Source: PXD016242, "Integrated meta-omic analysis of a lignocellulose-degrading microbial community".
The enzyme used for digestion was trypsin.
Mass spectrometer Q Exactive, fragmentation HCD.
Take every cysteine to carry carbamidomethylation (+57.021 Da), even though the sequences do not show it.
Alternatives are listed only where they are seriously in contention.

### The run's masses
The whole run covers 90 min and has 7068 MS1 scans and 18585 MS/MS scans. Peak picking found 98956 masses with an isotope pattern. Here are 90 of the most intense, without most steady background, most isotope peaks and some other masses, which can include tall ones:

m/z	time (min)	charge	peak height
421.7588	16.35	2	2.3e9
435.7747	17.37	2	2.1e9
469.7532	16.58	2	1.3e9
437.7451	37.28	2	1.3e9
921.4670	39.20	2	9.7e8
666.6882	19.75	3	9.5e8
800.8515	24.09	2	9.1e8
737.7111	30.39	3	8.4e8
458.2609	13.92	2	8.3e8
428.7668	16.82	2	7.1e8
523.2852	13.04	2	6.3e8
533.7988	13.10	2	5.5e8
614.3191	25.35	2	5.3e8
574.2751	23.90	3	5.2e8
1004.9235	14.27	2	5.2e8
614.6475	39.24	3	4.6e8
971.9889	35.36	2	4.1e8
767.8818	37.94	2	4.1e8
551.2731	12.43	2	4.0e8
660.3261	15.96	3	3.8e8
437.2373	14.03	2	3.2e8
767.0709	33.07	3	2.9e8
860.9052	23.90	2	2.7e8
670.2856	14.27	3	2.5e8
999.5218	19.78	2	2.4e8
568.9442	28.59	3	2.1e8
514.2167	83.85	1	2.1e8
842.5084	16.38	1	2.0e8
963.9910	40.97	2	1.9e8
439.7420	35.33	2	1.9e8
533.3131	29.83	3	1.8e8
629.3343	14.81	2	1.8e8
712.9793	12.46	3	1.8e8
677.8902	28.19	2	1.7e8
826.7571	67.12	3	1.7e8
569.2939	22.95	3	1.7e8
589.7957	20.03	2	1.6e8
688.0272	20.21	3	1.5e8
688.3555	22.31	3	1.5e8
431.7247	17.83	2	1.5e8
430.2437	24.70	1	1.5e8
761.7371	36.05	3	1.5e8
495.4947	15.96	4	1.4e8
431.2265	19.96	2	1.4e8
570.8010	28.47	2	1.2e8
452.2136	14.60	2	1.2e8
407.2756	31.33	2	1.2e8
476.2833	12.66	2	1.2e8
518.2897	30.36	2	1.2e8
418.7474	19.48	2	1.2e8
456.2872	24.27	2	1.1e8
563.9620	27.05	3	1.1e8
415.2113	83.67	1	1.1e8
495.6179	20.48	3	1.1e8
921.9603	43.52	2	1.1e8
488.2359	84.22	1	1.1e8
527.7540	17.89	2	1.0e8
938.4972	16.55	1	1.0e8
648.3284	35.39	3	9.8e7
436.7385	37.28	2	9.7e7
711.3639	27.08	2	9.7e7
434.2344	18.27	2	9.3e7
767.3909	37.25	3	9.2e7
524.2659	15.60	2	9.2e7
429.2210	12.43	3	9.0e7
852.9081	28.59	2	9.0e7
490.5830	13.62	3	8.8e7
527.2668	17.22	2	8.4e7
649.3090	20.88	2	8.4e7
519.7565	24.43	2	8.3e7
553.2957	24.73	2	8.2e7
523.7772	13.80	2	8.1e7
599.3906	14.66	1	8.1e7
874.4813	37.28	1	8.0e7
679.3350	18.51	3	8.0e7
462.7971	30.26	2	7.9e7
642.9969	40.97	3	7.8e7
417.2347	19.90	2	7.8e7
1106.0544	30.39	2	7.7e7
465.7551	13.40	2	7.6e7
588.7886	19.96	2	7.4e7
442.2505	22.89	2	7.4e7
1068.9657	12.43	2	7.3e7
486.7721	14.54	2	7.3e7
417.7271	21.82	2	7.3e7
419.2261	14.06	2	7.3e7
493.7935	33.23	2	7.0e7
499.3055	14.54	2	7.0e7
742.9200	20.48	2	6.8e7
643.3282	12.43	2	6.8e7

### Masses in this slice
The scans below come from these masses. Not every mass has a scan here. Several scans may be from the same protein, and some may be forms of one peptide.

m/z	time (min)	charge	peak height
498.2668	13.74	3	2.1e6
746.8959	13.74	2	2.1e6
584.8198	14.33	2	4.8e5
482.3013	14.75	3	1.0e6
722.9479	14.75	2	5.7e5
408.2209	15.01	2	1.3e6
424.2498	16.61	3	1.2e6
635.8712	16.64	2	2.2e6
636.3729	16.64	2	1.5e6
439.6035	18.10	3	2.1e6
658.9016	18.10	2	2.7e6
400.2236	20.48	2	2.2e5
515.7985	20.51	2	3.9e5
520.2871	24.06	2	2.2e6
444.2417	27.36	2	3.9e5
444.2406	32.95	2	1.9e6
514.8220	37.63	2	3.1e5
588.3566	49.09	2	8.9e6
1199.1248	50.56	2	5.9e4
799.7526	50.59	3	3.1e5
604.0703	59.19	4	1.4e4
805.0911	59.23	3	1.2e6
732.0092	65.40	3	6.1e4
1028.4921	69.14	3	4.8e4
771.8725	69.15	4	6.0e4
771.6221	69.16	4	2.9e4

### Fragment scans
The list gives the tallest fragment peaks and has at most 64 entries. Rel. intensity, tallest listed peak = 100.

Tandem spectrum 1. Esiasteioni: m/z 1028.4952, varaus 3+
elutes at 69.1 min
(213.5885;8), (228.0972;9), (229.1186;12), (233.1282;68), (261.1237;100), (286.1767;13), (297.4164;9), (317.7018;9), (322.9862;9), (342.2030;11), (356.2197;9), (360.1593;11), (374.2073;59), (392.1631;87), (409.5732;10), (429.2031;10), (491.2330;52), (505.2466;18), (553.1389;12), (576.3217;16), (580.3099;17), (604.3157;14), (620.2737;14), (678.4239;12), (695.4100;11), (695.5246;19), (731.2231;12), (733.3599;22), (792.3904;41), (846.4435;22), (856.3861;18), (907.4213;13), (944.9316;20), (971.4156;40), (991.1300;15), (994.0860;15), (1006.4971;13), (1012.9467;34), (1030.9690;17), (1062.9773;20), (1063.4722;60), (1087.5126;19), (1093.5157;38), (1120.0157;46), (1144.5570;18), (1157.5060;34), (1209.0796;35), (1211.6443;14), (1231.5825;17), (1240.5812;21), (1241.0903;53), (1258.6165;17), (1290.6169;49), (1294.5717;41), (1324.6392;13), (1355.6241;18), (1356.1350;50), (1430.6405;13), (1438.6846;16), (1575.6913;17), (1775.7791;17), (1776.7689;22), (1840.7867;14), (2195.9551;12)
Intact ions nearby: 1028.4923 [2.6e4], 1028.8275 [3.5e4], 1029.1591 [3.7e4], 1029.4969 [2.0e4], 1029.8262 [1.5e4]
Peak assignments: internal-LTA = 286.1767, internal-VEL = 342.2030, internal-ELL = 356.2197, internal-MVE = 360.1593, b3 = 374.2073, internal-PYM = 392.1631, internal-PYMV = 491.2330, b4 = 505.2466, a5 = 576.3217, y4 = 580.3099, b5 = 604.3157, internal-PYMVE = 620.2737, b6 = 733.3599, y6-CH4SO = 792.3904, b7 = 846.4435, y6 = 856.3861, y7-CH4SO = 907.4213, y7 = 971.4156, y18-CH4SO 2+ = 1030.9690, y18 2+ = 1062.9773, y9-CH4SO = 1093.5157, y9 = 1157.5060, y21-H2O 2+ = 1231.5825, y21 2+ = 1240.5812, y21 2+ M+1 = 1241.0903, y10 = 1294.5717, y23 2+ = 1355.6241, y23 2+ M+1 = 1356.1350, y13-CH4SO = 1575.6913, y15-CH4SO = 1775.7791, y15-CH4SO M+1 = 1776.7689
Proposed sequence: LPYMVELLTALAESEEHSVDM(+15.99)EYLER
Assignment confidence: fairly confident, 90%

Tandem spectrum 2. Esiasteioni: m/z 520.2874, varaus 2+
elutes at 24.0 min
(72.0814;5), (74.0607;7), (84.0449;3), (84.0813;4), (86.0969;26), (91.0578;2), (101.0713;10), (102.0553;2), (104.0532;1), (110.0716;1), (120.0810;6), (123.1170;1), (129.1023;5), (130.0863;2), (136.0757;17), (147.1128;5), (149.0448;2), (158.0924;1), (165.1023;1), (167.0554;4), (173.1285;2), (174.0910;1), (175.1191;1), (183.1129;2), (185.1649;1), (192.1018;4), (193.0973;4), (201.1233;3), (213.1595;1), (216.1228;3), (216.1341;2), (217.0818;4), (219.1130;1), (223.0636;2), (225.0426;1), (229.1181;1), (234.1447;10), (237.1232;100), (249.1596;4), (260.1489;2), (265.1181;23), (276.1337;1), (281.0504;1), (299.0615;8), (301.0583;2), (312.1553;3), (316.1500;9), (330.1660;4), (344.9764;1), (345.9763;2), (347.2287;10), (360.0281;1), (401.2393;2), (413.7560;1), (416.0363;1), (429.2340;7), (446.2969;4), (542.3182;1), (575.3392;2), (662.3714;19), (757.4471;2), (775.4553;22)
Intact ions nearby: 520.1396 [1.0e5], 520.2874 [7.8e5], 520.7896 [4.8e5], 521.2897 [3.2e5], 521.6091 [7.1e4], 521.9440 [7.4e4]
Peak assignments: immonium V = 72.0814, a1 = 74.0607, immonium E-H2O = 84.0449, immonium K-NH3 = 84.0813, immonium L/I = 86.0969, immonium E = 102.0553, y1-H2O = 129.1023, y1-NH3 = 130.0863, immonium Y = 136.0757, y1 = 147.1128, internal-IS-CO = 173.1285, internal-IS-H2O = 183.1129, internal-VL-CO = 185.1649, internal-IS = 201.1233, internal-VL = 213.1595, y2-H2O = 216.1341, internal-SE = 217.0818, internal-EV = 229.1181, y2 = 234.1447, a2 = 237.1232, b2 = 265.1181, internal-ISE-H2O = 312.1553, internal-SEV = 316.1500, internal-ISE = 330.1660, y3 = 347.2287, internal-ISEV = 429.2340, y4 = 446.2969, y5 = 575.3392, y6 = 662.3714, y7-H2O = 757.4471, y7 = 775.4553
Proposed sequence: TYISEVLSK
Assignment confidence: confident, 99%

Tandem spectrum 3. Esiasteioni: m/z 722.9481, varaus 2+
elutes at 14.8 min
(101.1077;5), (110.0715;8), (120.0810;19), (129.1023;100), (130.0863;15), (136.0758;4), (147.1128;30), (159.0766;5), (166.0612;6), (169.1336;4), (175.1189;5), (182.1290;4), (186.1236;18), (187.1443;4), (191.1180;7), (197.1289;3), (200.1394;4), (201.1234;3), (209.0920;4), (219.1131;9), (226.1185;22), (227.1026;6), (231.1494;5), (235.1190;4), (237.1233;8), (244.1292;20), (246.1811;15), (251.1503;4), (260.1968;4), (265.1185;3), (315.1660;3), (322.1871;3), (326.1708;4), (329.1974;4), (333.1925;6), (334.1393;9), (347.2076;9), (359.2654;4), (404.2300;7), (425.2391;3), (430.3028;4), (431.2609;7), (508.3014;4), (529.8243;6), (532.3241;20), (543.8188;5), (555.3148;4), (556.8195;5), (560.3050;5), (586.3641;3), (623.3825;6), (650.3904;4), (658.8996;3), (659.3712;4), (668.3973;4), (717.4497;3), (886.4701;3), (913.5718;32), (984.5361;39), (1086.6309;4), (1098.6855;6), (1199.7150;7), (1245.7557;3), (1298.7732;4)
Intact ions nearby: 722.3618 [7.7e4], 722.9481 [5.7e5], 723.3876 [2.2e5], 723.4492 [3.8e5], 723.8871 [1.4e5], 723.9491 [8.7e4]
Peak assignments: a1 = 101.1077, immonium F = 120.0810, y1-H2O = 129.1023, y1-NH3 = 130.0863, y1 = 147.1128, b2-H2O = 182.1290, b2 = 200.1394, y2 = 246.1811, b3-H2O = 329.1974, internal-FGK = 333.1925, b3 = 347.2076, y3 = 359.2654, b4 = 404.2300, y4 = 430.3028, b10 2+ = 508.3014, b5 = 532.3241, b11 2+ = 543.8188, internal-PVSTVA = 555.3148, y12 2+ = 623.3825, y13-NH3 2+ = 650.3904, y13 2+ = 658.8996, y7 = 717.4497, y9 = 913.5718, b11 = 1086.6309, y11 = 1098.6855, b12 = 1199.7150, y12 = 1245.7557, b13 = 1298.7732
Proposed sequence: KAFGKPVSTVALVK
Assignment confidence: confident, 99%

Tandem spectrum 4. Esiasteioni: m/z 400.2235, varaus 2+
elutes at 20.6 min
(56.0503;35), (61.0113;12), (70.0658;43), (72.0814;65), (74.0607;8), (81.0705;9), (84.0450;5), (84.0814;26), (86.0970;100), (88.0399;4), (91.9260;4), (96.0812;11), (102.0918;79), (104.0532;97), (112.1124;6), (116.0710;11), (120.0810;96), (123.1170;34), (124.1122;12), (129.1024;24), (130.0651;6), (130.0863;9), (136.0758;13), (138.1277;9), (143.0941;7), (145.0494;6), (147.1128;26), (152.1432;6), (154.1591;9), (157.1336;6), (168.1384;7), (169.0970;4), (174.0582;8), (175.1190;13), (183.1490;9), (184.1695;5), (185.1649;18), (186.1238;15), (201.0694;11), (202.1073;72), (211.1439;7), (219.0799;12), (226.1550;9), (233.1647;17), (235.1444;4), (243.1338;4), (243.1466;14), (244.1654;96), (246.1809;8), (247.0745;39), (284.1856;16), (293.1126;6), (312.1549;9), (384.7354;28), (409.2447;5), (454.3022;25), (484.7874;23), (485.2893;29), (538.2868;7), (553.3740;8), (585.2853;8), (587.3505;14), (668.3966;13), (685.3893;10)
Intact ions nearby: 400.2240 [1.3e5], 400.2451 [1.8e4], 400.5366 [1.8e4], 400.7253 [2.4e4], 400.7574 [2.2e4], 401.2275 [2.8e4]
Peak assignments: immonium P = 70.0658, immonium V = 72.0814, immonium K-NH3 = 84.0814, immonium L/I = 86.0970, immonium D = 88.0399, immonium M = 104.0532, y1-H2O = 129.1024, y1-NH3 = 130.0863, y1 = 147.1128, a2 = 219.0799, y2-H2O = 226.1550, y2 = 244.1654, b2 = 247.0745, internal-DVP = 312.1549, y4 = 454.3022, y5 = 553.3740, y6 = 668.3966
Proposed sequence: MDVPLPK
Assignment confidence: confident, 98%

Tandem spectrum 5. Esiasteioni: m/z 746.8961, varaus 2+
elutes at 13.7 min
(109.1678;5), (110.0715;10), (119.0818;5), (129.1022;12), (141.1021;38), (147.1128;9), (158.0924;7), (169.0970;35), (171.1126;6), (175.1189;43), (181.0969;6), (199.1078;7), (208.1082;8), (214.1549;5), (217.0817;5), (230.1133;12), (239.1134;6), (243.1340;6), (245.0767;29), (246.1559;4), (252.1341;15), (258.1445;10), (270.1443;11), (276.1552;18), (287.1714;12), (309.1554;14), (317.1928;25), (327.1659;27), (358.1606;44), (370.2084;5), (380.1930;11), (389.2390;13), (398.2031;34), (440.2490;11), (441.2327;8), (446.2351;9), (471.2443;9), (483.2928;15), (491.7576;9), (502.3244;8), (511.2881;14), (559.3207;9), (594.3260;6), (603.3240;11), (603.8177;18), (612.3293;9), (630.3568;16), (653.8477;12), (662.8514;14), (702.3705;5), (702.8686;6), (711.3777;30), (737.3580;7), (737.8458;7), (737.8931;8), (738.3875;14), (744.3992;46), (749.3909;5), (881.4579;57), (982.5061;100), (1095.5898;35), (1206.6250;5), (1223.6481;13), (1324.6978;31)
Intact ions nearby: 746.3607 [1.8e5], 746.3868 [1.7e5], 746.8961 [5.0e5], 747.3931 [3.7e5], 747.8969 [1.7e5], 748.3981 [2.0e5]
Peak assignments: immonium H = 110.0715, a2 = 141.1021, y1-NH3 = 158.0924, b2 = 169.0970, internal-PT-CO = 171.1126, y1 = 175.1189, internal-PT-H2O = 181.0969, internal-PT = 199.1078, internal-TQ = 230.1133, internal-TH = 239.1134, internal-LE = 243.1340, y2 = 246.1559, b3-H2O = 252.1341, b3 = 270.1443, internal-PTQ-H2O = 309.1554, y3 = 317.1928, internal-PTQ = 327.1659, a4 = 370.2084, b4-H2O = 380.1930, b4 = 398.2031, internal-PTQI = 440.2490, y8 2+ = 441.2327, y4 = 446.2351, a5 = 483.2928, y9 2+ = 491.7576, b5 = 511.2881, y5 = 559.3207, b6-H2O = 594.3260, y11-H2O 2+ = 603.3240, y11-NH3 2+ = 603.8177, b6 = 612.3293, y6 = 630.3568, y12-H2O 2+ = 653.8477, y12 2+ = 662.8514, y13-H2O 2+ = 702.3705, y13-NH3 2+ = 702.8686, y13 2+ = 711.3777, precursor-H2O 2+ = 737.8931, precursor-NH3 2+ = 738.3875, y7 = 744.3992, b7 = 749.3909, y8 = 881.4579, y9 = 982.5061, y10 = 1095.5898, y11-NH3 = 1206.6250, y11 = 1223.6481, y12 = 1324.6978
Proposed sequence: APTQITHNALEAAR
Assignment confidence: confident, 99%

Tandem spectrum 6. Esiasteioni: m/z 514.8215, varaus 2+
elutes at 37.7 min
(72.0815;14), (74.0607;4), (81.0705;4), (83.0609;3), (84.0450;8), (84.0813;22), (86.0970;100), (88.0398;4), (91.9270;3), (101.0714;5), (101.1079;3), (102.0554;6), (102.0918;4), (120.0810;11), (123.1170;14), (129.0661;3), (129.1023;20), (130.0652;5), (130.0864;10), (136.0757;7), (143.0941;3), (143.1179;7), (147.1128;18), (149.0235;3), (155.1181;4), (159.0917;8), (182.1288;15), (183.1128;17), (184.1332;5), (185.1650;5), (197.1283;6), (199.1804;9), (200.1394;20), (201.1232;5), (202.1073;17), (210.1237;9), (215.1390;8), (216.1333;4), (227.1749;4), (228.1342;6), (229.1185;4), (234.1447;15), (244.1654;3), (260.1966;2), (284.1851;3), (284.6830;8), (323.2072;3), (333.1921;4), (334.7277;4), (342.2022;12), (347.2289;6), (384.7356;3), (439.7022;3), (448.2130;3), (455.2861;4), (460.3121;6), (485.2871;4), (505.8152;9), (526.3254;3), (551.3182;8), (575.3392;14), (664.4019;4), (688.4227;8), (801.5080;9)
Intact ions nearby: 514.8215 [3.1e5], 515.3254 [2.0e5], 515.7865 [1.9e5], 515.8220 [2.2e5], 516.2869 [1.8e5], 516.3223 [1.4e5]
Peak assignments: immonium V = 72.0815, immonium Q-NH3 = 84.0450, immonium K-NH3 = 84.0813, immonium L/I = 86.0970, immonium D = 88.0398, a1 = 101.0714, immonium K = 101.1079, y1-H2O = 129.1023, y1-NH3 = 130.0864, y1 = 147.1128, internal-LS-H2O = 183.1128, internal-LI-CO = 199.1804, a2 = 200.1394, internal-LS = 201.1232, b2-H2O = 210.1237, y2-H2O = 216.1333, internal-LI = 227.1749, b2 = 228.1342, internal-ID = 229.1185, y2 = 234.1447, b3-H2O = 323.2072, internal-LID = 342.2022, y3 = 347.2289, internal-LIDL = 455.2861, y4 = 460.3121, precursor-H2O 2+ = 505.8152, b5-H2O = 551.3182, y5 = 575.3392, b6-H2O = 664.4019, y6 = 688.4227, y7 = 801.5080
Proposed sequence: QVLIDLLSK
Assignment confidence: confident, 99%

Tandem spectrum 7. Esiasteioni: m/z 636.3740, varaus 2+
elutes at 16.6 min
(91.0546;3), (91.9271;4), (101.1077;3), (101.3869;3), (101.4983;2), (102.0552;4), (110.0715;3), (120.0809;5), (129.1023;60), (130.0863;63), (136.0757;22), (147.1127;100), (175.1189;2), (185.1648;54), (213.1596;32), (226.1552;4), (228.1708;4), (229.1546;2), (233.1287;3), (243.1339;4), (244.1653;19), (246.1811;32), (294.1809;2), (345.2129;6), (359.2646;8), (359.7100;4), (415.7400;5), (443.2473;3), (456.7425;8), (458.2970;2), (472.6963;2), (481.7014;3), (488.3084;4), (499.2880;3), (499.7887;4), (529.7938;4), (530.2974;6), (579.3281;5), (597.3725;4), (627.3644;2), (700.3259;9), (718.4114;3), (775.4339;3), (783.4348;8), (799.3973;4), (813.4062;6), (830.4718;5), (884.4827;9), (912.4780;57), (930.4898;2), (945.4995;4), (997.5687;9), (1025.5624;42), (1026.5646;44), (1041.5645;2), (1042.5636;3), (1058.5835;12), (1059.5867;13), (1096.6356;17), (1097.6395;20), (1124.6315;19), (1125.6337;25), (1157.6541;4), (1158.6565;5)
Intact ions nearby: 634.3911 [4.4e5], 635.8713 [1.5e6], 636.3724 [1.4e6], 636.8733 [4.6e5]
Peak assignments: immonium K = 101.1077, immonium E = 102.0552, y1-H2O = 129.1023, y1-NH3 = 130.0863, y1 = 147.1127, a2 = 185.1648, b2 = 213.1596, y2-H2O = 228.1708, y2-NH3 = 229.1546, internal-EL = 243.1339, y2 = 246.1811, y3 = 359.2646, y7 2+ = 415.7400, b8 2+ = 456.7425, y4 = 488.3084, y9 2+ = 529.7938, y9 2+ M+1 = 530.2974, y10 2+ = 579.3281, b5 = 597.3725, precursor-NH3 2+ = 627.3644, b7 = 783.4348, y7 = 830.4718, a8 = 884.4827, b8 = 912.4780, y8 = 945.4995, a9 = 997.5687, b9 = 1025.5624, b9 M+1 = 1026.5646, y9-NH3 = 1041.5645, y9-NH3 M+1 = 1042.5636, y9 = 1058.5835, y9 M+1 = 1059.5867, a10 = 1096.6356, a10 M+1 = 1097.6395, b10 = 1124.6315, b10 M+1 = 1125.6337, y10 = 1157.6541, y10 M+1 = 1158.6565
Proposed sequence: IVIDRGEELVK isolated at M+1
Assignment confidence: confident, 99%

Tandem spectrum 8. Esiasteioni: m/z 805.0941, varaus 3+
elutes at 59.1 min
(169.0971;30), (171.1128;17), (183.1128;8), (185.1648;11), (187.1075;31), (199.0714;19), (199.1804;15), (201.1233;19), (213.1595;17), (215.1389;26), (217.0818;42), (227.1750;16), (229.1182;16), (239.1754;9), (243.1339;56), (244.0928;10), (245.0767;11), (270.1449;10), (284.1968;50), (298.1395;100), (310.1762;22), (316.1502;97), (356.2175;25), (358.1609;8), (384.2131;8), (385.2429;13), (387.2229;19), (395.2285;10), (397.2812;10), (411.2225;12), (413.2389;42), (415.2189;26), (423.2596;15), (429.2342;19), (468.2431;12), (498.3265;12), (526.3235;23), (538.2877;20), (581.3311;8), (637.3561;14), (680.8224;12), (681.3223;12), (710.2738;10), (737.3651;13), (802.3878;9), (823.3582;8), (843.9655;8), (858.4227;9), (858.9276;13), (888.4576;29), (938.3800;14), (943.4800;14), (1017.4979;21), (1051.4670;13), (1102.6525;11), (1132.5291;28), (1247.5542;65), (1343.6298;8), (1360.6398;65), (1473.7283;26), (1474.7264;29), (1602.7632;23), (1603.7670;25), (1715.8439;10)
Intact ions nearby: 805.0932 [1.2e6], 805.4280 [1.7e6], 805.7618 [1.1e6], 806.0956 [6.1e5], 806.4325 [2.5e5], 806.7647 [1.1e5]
Peak assignments: b2-H2O = 169.0971, internal-LG = 171.1128, internal-VL-CO = 185.1648, b2 = 187.1075, internal-SE-H2O = 199.0714, internal-LL-CO = 199.1804, internal-EV-CO = 201.1233, internal-VL = 213.1595, internal-LE-CO = 215.1389, internal-SE = 217.0818, internal-LL = 227.1750, internal-EV = 229.1182, internal-LE = 243.1339, internal-EGG = 244.0928, internal-DE = 245.0767, internal-LGL = 284.1968, b3-H2O = 298.1395, y2 = 310.1762, b3 = 316.1502, internal-LLE = 356.2175, a4 = 387.2229, internal-LGLL = 397.2812, internal-GLLE = 413.2389, b4 = 415.2189, y3 = 423.2596, internal-SEVL = 429.2342, y4 = 538.2877, y5 = 637.3561, y12 2+ = 680.8224, y12 2+ M+1 = 681.3223, y13 2+ = 737.3651, y15 2+ = 858.4227, y15 2+ M+1 = 858.9276, y8 = 888.4576, y17 2+ = 943.4800, y9 = 1017.4979, y10 = 1132.5291, y11 = 1247.5542, y12 = 1360.6398, y13 = 1473.7283, y13 M+1 = 1474.7264, y14 = 1602.7632, y14 M+1 = 1603.7670, y15 = 1715.8439
Proposed sequence: VSEVLGLLEILDDEGGHVDLYK
Assignment confidence: fairly confident, 90%

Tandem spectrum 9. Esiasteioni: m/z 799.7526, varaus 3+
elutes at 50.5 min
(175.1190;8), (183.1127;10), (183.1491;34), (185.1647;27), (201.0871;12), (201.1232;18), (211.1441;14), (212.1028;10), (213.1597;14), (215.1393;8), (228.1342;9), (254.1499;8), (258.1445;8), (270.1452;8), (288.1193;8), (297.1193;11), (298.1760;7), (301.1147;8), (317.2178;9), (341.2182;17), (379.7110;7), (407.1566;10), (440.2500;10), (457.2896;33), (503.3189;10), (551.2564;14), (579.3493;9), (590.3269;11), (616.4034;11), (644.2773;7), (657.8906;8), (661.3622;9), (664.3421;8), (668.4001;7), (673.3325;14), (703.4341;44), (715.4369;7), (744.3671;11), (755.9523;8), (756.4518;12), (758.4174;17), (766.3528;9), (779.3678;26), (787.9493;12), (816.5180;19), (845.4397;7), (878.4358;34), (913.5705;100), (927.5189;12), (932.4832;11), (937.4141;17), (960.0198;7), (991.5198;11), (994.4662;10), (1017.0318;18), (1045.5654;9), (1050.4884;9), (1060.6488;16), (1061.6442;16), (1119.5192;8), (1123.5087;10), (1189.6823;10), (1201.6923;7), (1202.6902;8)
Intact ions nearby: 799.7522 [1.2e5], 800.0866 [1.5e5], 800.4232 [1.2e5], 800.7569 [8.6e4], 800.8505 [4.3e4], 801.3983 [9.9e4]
Peak assignments: internal-LS-H2O = 183.1127, internal-PI-CO = 183.1491, a2 = 185.1647, internal-AE = 201.0871, internal-LS = 201.1232, internal-PI = 211.1441, b2 = 213.1597, internal-VQ = 228.1342, internal-SVA = 258.1445, internal-SAE = 288.1193, internal-PIS = 298.1760, y3 = 317.2178, b3 = 341.2182, internal-QYD = 407.1566, y9 2+ = 457.2896, y5 = 503.3189, y6 = 616.4034, y7 = 703.4341, y15 2+ = 787.9493, y8 = 816.5180, y9 = 913.5705, b8 = 937.4141, b9 = 1050.4884, y10 = 1060.6488, y10 M+1 = 1061.6442, b10-H2O = 1119.5192, y11 = 1189.6823
Proposed sequence: IVQYDM(+15.99)GNLSAEFPISLSVAVK
Assignment confidence: confident, 99%

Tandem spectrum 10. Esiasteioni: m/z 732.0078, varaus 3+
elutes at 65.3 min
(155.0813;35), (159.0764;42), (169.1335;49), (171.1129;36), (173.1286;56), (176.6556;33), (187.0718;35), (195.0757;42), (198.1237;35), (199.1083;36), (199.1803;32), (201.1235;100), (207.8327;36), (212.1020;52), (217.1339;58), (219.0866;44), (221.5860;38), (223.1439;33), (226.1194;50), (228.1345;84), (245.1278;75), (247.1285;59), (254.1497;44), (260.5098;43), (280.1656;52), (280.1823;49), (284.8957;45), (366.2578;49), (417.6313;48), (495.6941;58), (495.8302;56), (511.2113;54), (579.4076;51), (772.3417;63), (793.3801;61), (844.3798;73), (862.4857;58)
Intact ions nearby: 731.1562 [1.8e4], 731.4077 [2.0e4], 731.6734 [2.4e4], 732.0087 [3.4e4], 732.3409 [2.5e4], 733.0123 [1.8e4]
Peak assignments: no ion series assigned
Proposed sequence: none found

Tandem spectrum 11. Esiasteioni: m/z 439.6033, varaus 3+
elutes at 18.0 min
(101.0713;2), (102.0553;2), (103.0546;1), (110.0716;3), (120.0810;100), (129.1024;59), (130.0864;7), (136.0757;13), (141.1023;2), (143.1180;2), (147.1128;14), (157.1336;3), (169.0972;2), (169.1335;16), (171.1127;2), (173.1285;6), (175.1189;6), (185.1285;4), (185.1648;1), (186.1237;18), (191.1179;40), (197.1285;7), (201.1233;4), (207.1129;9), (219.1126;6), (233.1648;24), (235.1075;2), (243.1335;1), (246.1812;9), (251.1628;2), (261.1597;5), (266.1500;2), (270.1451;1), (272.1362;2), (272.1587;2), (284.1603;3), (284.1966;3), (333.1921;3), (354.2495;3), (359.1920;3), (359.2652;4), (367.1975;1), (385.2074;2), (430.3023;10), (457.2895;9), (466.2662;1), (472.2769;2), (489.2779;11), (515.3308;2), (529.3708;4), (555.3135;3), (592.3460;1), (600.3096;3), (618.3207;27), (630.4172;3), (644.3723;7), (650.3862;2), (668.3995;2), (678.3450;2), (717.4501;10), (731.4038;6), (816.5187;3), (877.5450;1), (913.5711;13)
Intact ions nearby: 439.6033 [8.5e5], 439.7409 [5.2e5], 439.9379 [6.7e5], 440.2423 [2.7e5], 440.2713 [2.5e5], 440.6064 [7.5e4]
Compared with scan 3, this peptide measures about 128.09 Da lighter. The peaks in common include scan 3's y1, y2, y3, y4, y7 and y9. Shifted by that mass: that scan's b3 to 219.1126 (b2 here).
Peak assignments: immonium F = 120.0810, y1-H2O = 129.1024, y1-NH3 = 130.0864, internal-VA-CO = 143.1180, y1 = 147.1128, internal-AL-CO = 157.1336, internal-PV-CO = 169.1335, internal-VA = 171.1127, internal-TV-CO = 173.1285, internal-AL = 185.1285, internal-GK = 186.1237, a2 = 191.1179, internal-PV = 197.1285, internal-TV = 201.1233, b2 = 219.1126, y2 = 246.1812, internal-PVS-H2O = 266.1500, internal-TVA = 272.1587, internal-PVS = 284.1603, internal-VAL = 284.1966, internal-FGK = 333.1921, internal-STVA = 359.1920, y3 = 359.2652, internal-PVST = 385.2074, y4 = 430.3023, y9 2+ = 457.2895, y5 = 529.3708, internal-PVSTVA = 555.3135, y6 = 630.4172, y7 = 717.4501, y8 = 816.5187, y9 = 913.5711
Proposed sequence: AFGKPVSTVALVK
Assignment confidence: confident, 99%

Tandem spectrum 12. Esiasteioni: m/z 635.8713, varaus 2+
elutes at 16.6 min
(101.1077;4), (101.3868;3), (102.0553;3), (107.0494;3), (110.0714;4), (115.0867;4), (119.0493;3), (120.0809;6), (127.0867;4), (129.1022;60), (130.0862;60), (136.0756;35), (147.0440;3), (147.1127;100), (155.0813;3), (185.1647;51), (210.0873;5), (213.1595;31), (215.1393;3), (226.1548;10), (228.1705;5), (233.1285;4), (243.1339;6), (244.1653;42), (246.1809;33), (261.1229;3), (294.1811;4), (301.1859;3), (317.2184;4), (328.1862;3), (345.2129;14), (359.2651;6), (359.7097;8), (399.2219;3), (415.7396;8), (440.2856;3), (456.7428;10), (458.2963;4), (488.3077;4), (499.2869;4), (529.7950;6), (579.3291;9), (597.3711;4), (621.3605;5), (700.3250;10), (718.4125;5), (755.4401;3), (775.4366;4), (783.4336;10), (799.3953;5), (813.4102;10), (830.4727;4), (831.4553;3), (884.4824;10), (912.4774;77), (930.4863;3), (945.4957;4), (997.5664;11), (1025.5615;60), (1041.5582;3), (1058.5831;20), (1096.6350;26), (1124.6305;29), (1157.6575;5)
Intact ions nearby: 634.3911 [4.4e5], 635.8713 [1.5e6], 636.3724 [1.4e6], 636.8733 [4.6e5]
Peak assignments: immonium K = 101.1077, immonium E = 102.0553, y1-H2O = 129.1022, y1-NH3 = 130.0862, y1 = 147.1127, a2 = 185.1647, b2 = 213.1595, internal-EL-CO = 215.1393, y2-H2O = 228.1705, internal-EL = 243.1339, y2 = 246.1809, internal-VID = 328.1862, y3 = 359.2651, y7 2+ = 415.7396, b8 2+ = 456.7428, y4 = 488.3077, y9 2+ = 529.7950, y10 2+ = 579.3291, b5 = 597.3711, a7 = 755.4401, b7 = 783.4336, y7 = 830.4727, a8 = 884.4824, b8 = 912.4774, y8 = 945.4957, a9 = 997.5664, b9 = 1025.5615, y9-NH3 = 1041.5582, y9 = 1058.5831, a10 = 1096.6350, b10 = 1124.6305, y10 = 1157.6575
Proposed sequence: IVIDRGEELVK
Assignment confidence: confident, 99%

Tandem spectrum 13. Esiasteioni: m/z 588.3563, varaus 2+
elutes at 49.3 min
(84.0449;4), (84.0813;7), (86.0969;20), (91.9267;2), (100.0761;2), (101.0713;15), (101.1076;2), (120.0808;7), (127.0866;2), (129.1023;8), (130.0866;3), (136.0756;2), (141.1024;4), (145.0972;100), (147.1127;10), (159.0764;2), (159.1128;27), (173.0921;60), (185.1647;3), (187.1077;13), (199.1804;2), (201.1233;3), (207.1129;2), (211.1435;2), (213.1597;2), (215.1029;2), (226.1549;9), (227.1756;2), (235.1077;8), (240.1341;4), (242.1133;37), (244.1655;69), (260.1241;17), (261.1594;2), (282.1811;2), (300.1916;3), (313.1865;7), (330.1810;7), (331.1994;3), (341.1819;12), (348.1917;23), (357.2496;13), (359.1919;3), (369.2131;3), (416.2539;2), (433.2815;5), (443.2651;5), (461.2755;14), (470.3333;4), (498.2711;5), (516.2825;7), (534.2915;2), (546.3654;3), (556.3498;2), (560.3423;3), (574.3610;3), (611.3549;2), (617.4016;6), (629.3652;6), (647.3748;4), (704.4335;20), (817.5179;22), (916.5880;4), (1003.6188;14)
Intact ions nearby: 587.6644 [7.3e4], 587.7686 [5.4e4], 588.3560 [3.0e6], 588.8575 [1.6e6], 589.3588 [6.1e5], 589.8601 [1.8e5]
Peak assignments: no ion series assigned
Proposed sequence: none found

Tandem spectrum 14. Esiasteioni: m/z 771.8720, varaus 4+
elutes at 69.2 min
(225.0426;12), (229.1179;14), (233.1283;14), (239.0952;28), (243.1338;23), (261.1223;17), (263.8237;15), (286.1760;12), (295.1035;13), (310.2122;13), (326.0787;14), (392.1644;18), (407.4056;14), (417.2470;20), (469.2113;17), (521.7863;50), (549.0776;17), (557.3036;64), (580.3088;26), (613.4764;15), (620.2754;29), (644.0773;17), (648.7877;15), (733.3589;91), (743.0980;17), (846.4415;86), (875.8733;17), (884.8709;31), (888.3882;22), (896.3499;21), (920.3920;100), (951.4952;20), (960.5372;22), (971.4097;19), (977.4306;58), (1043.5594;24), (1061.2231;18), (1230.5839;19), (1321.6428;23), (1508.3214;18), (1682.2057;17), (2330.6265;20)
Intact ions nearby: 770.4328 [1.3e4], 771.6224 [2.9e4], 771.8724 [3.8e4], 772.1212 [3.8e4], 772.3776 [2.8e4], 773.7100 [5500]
Peak assignments: internal-LTA = 286.1760, internal-PYM = 392.1644, y3 = 417.2470, y4 = 580.3088, internal-PYMVE = 620.2754, b6 = 733.3589, b7 = 846.4415, y14-H2O 2+ = 875.8733, y14 2+ = 884.8709, y15-CH4SO 2+ = 888.3882, y15 2+ = 920.3920, y7 = 971.4097
Proposed sequence: LPYMVELLTALAESEEHSVDM(+15.99)EYLER isolated at M+1
Assignment confidence: fairly confident, 90%

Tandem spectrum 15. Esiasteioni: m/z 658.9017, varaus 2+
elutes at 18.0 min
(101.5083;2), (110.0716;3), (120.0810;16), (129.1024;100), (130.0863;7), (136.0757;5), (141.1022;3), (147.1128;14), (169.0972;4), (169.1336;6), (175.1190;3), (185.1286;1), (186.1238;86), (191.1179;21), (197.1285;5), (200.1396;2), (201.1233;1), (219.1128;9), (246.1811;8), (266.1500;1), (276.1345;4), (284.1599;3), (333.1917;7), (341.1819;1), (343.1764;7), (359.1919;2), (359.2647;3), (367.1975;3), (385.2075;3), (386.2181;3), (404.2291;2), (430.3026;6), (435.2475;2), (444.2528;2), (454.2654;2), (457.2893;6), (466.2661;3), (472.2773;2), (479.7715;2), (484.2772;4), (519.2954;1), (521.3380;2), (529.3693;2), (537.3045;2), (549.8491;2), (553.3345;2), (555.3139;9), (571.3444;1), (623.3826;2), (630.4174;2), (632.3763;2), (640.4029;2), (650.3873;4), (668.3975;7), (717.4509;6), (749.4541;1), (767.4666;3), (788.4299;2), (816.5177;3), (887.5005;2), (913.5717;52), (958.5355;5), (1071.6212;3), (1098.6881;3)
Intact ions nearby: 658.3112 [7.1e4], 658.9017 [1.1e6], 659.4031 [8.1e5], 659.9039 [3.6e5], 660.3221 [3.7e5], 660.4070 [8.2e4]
Same neutral mass as scan 11, at another charge and at about the same time. Recurring here: that scan's y3, y4, y5, y6, y7, y8, y9 and y9 2+.
Peak assignments: immonium F = 120.0810, y1-H2O = 129.1024, y1-NH3 = 130.0863, y1 = 147.1128, a2 = 191.1179, b2 = 219.1128, y2 = 246.1811, internal-PVS-H2O = 266.1500, b3 = 276.1345, internal-PVS = 284.1599, internal-FGK = 333.1917, internal-STVA = 359.1919, y3 = 359.2647, internal-PVST = 385.2075, b4-H2O = 386.2181, b4 = 404.2291, y4 = 430.3026, b9-H2O 2+ = 435.2475, b9 2+ = 444.2528, y9 2+ = 457.2893, b10 2+ = 479.7715, internal-PVSTV = 484.2772, y10 2+ = 521.3380, y5 = 529.3693, y11 2+ = 549.8491, internal-PVSTVA = 555.3139, y12 2+ = 623.3826, y6 = 630.4174, precursor-NH3 2+ = 650.3873, y7 = 717.4509, b8 = 788.4299, y8 = 816.5177, b9 = 887.5005, y9 = 913.5717, b10 = 958.5355, b11 = 1071.6212, y11 = 1098.6881
Proposed sequence: AFGKPVSTVALVK
Assignment confidence: confident, 99%

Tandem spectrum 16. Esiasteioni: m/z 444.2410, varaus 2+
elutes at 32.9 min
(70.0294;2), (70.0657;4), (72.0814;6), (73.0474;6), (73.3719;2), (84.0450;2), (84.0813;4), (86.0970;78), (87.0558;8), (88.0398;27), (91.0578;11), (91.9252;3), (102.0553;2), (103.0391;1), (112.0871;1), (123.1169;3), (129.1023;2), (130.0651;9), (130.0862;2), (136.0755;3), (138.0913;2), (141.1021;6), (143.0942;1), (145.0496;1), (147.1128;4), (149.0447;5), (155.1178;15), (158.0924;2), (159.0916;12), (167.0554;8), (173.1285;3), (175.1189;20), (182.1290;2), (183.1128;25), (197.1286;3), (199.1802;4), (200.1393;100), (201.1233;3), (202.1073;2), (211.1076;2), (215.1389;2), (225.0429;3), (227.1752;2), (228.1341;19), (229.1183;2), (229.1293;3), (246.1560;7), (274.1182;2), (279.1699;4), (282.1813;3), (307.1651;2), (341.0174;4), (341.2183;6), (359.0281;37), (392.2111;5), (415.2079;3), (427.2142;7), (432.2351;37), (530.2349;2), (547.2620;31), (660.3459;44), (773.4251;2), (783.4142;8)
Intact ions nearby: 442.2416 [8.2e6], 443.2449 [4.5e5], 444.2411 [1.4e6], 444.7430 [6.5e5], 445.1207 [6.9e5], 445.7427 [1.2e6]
Peak assignments: immonium L/I = 86.0970, a1 = 87.0558, immonium D = 88.0398, immonium R-NH3 = 112.0871, y1-NH3 = 158.0924, immonium W = 159.0916, y1 = 175.1189, internal-LL-CO = 199.1802, a2 = 200.1393, internal-LD-CO = 201.1233, b2-NH3 = 211.1076, internal-LL = 227.1752, b2 = 228.1341, internal-LD = 229.1183, y2-NH3 = 229.1293, y2 = 246.1560, b3 = 341.2183, y3-NH3 = 415.2079, y3 = 432.2351, y4-NH3 = 530.2349, y4 = 547.2620, y5 = 660.3459, y6 = 773.4251
Proposed sequence: NLLDWAR
Assignment confidence: confident, 99%

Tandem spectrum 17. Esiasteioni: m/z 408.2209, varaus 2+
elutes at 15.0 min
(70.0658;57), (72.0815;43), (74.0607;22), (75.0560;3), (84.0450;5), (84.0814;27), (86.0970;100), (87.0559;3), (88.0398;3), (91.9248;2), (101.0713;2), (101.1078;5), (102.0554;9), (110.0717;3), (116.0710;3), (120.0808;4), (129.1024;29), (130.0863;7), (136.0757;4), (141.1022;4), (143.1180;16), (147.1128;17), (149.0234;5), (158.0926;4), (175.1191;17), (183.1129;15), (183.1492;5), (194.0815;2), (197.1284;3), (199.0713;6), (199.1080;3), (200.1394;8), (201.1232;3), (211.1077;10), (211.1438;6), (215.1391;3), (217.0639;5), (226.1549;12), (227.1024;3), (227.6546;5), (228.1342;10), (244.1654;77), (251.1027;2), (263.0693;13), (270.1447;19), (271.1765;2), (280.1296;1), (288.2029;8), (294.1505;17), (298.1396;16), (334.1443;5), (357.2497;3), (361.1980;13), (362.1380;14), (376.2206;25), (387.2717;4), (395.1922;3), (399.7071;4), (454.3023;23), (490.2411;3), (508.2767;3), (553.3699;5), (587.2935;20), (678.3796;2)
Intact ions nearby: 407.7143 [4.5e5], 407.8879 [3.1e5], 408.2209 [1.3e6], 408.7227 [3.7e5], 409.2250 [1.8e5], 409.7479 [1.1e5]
Relative to scan 4, the neutral mass is about 15.99 Da heavier. Shared peaks include scan 4's y1, y2, y4 and y5. Shifted by that mass: scan 4's b2 to 263.0693.
Peak assignments: immonium P = 70.0658, immonium V = 72.0815, immonium K-NH3 = 84.0814, immonium L/I = 86.0970, immonium D = 88.0398, immonium K = 101.1078, y1-H2O = 129.1024, y1-NH3 = 130.0863, y1 = 147.1128, internal-PL-CO = 183.1492, internal-VP = 197.1284, b2-CH4SO = 199.0713, internal-PL = 211.1438, y2-H2O = 226.1549, y4 2+ = 227.6546, y2 = 244.1654, b2 = 263.0693, b3-CH4SO = 298.1396, a3 = 334.1443, y3 = 357.2497, b3 = 362.1380, precursor-CH4SO 2+ = 376.2206, b4-CH4SO = 395.1922, precursor-NH3 2+ = 399.7071, y4 = 454.3023, b5-CH4SO = 508.2767, y5 = 553.3699
Proposed sequence: M(+15.99)DVPLPK
Assignment confidence: confident, 99%

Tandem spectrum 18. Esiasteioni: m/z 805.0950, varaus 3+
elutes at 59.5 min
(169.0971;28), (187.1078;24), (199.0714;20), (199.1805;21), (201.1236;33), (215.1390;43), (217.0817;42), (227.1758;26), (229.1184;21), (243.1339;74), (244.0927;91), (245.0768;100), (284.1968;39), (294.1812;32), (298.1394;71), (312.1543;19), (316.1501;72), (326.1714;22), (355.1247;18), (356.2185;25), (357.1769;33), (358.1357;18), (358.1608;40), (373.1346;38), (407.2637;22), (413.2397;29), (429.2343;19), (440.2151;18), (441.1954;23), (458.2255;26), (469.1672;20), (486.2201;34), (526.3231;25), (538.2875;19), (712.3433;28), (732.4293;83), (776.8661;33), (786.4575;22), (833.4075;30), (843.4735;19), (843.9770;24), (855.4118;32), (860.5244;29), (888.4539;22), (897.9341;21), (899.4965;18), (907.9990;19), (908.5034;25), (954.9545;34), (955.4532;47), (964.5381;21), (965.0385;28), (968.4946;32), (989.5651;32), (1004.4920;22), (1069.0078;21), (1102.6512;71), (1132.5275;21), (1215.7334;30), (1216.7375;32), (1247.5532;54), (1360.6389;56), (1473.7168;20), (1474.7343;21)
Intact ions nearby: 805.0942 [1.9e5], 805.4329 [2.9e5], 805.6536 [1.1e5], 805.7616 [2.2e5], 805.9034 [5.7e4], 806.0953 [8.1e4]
The same precursor as scan 8 and at about the same time. The peaks in common include that scan's b2, b3, y4, y8, y10, y11, y12 and y13.
Peak assignments: b2-H2O = 169.0971, b2 = 187.1078, b3-H2O = 298.1394, b3 = 316.1501, y4 = 538.2875, y8 = 888.4539, y10 = 1132.5275, y11 = 1247.5532, y12 = 1360.6389, y13 = 1473.7168
Proposed sequence: VSEVLGLLEILDDEGGHVDLYK
Assignment confidence: fairly confident, 90%

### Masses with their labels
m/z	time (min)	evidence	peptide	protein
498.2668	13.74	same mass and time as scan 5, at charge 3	APTQITHNALEAAR	rpl10e
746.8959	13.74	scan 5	APTQITHNALEAAR	rpl10e
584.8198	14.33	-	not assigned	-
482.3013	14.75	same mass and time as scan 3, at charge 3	KAFGKPVSTVALVK	rpl10e
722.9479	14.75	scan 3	KAFGKPVSTVALVK	rpl10e
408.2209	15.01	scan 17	M(+15.99)DVPLPK	ABC transporter ATP-binding protein, putative (B5Y7A8)
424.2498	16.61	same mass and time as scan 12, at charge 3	IVIDRGEELVK	rpl10e
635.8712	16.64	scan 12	IVIDRGEELVK	rpl10e
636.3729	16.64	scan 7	IVIDRGEELVK isolated at M+1	rpl10e
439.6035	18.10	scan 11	AFGKPVSTVALVK	rpl10e
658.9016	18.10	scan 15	AFGKPVSTVALVK	rpl10e
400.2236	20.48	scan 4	MDVPLPK	ABC transporter ATP-binding protein, putative (B5Y7A8)
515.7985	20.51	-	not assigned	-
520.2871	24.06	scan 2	TYISEVLSK	ABC transporter ATP-binding protein, putative (B5Y7A8)
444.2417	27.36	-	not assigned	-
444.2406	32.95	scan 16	NLLDWAR	ABC transporter ATP-binding protein, putative (B5Y7A8)
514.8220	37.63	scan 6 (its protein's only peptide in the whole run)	QVLIDLLSK	Transcriptional regulator, putative (B5Y9J1) (rests on one peptide)
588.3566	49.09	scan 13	not assigned	-
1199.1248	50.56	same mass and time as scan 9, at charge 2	IVQYDM(+15.99)GNLSAEFPISLSVAVK	rpl10e
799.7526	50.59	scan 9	IVQYDM(+15.99)GNLSAEFPISLSVAVK	rpl10e
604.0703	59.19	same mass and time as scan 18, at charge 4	VSEVLGLLEILDDEGGHVDLYK	ABC transporter ATP-binding protein, putative (B5Y7A8)
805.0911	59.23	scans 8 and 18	VSEVLGLLEILDDEGGHVDLYK	ABC transporter ATP-binding protein, putative (B5Y7A8)
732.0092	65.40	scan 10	not assigned	-
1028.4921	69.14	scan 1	LPYMVELLTALAESEEHSVDM(+15.99)EYLER	ABC transporter ATP-binding protein, putative (B5Y7A8)
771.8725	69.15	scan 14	LPYMVELLTALAESEEHSVDM(+15.99)EYLER isolated at M+1	ABC transporter ATP-binding protein, putative (B5Y7A8)
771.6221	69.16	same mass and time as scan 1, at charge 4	LPYMVELLTALAESEEHSVDM(+15.99)EYLER	ABC transporter ATP-binding protein, putative (B5Y7A8)

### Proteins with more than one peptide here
- Scans 1, 2, 4, 8, 14, 16, 17 and 18: 5 peptides of ABC transporter ATP-binding protein, putative (COPRO5265_0288, B5Y7A8, Coprothermobacter proteolyticus). These scans cover residues 1-7, 10-31, 82-116 and 133-139 of its 173 residues.
- Scans 3, 5, 7, 9, 11, 12 and 15: 5 peptides of Large ribosomal subunit protein uL16 (rpl10e, O27191, Methanothermobacter thermautotrophicus). These scans cover residues 19-54, 102-115 and 150-160 of its 160 residues.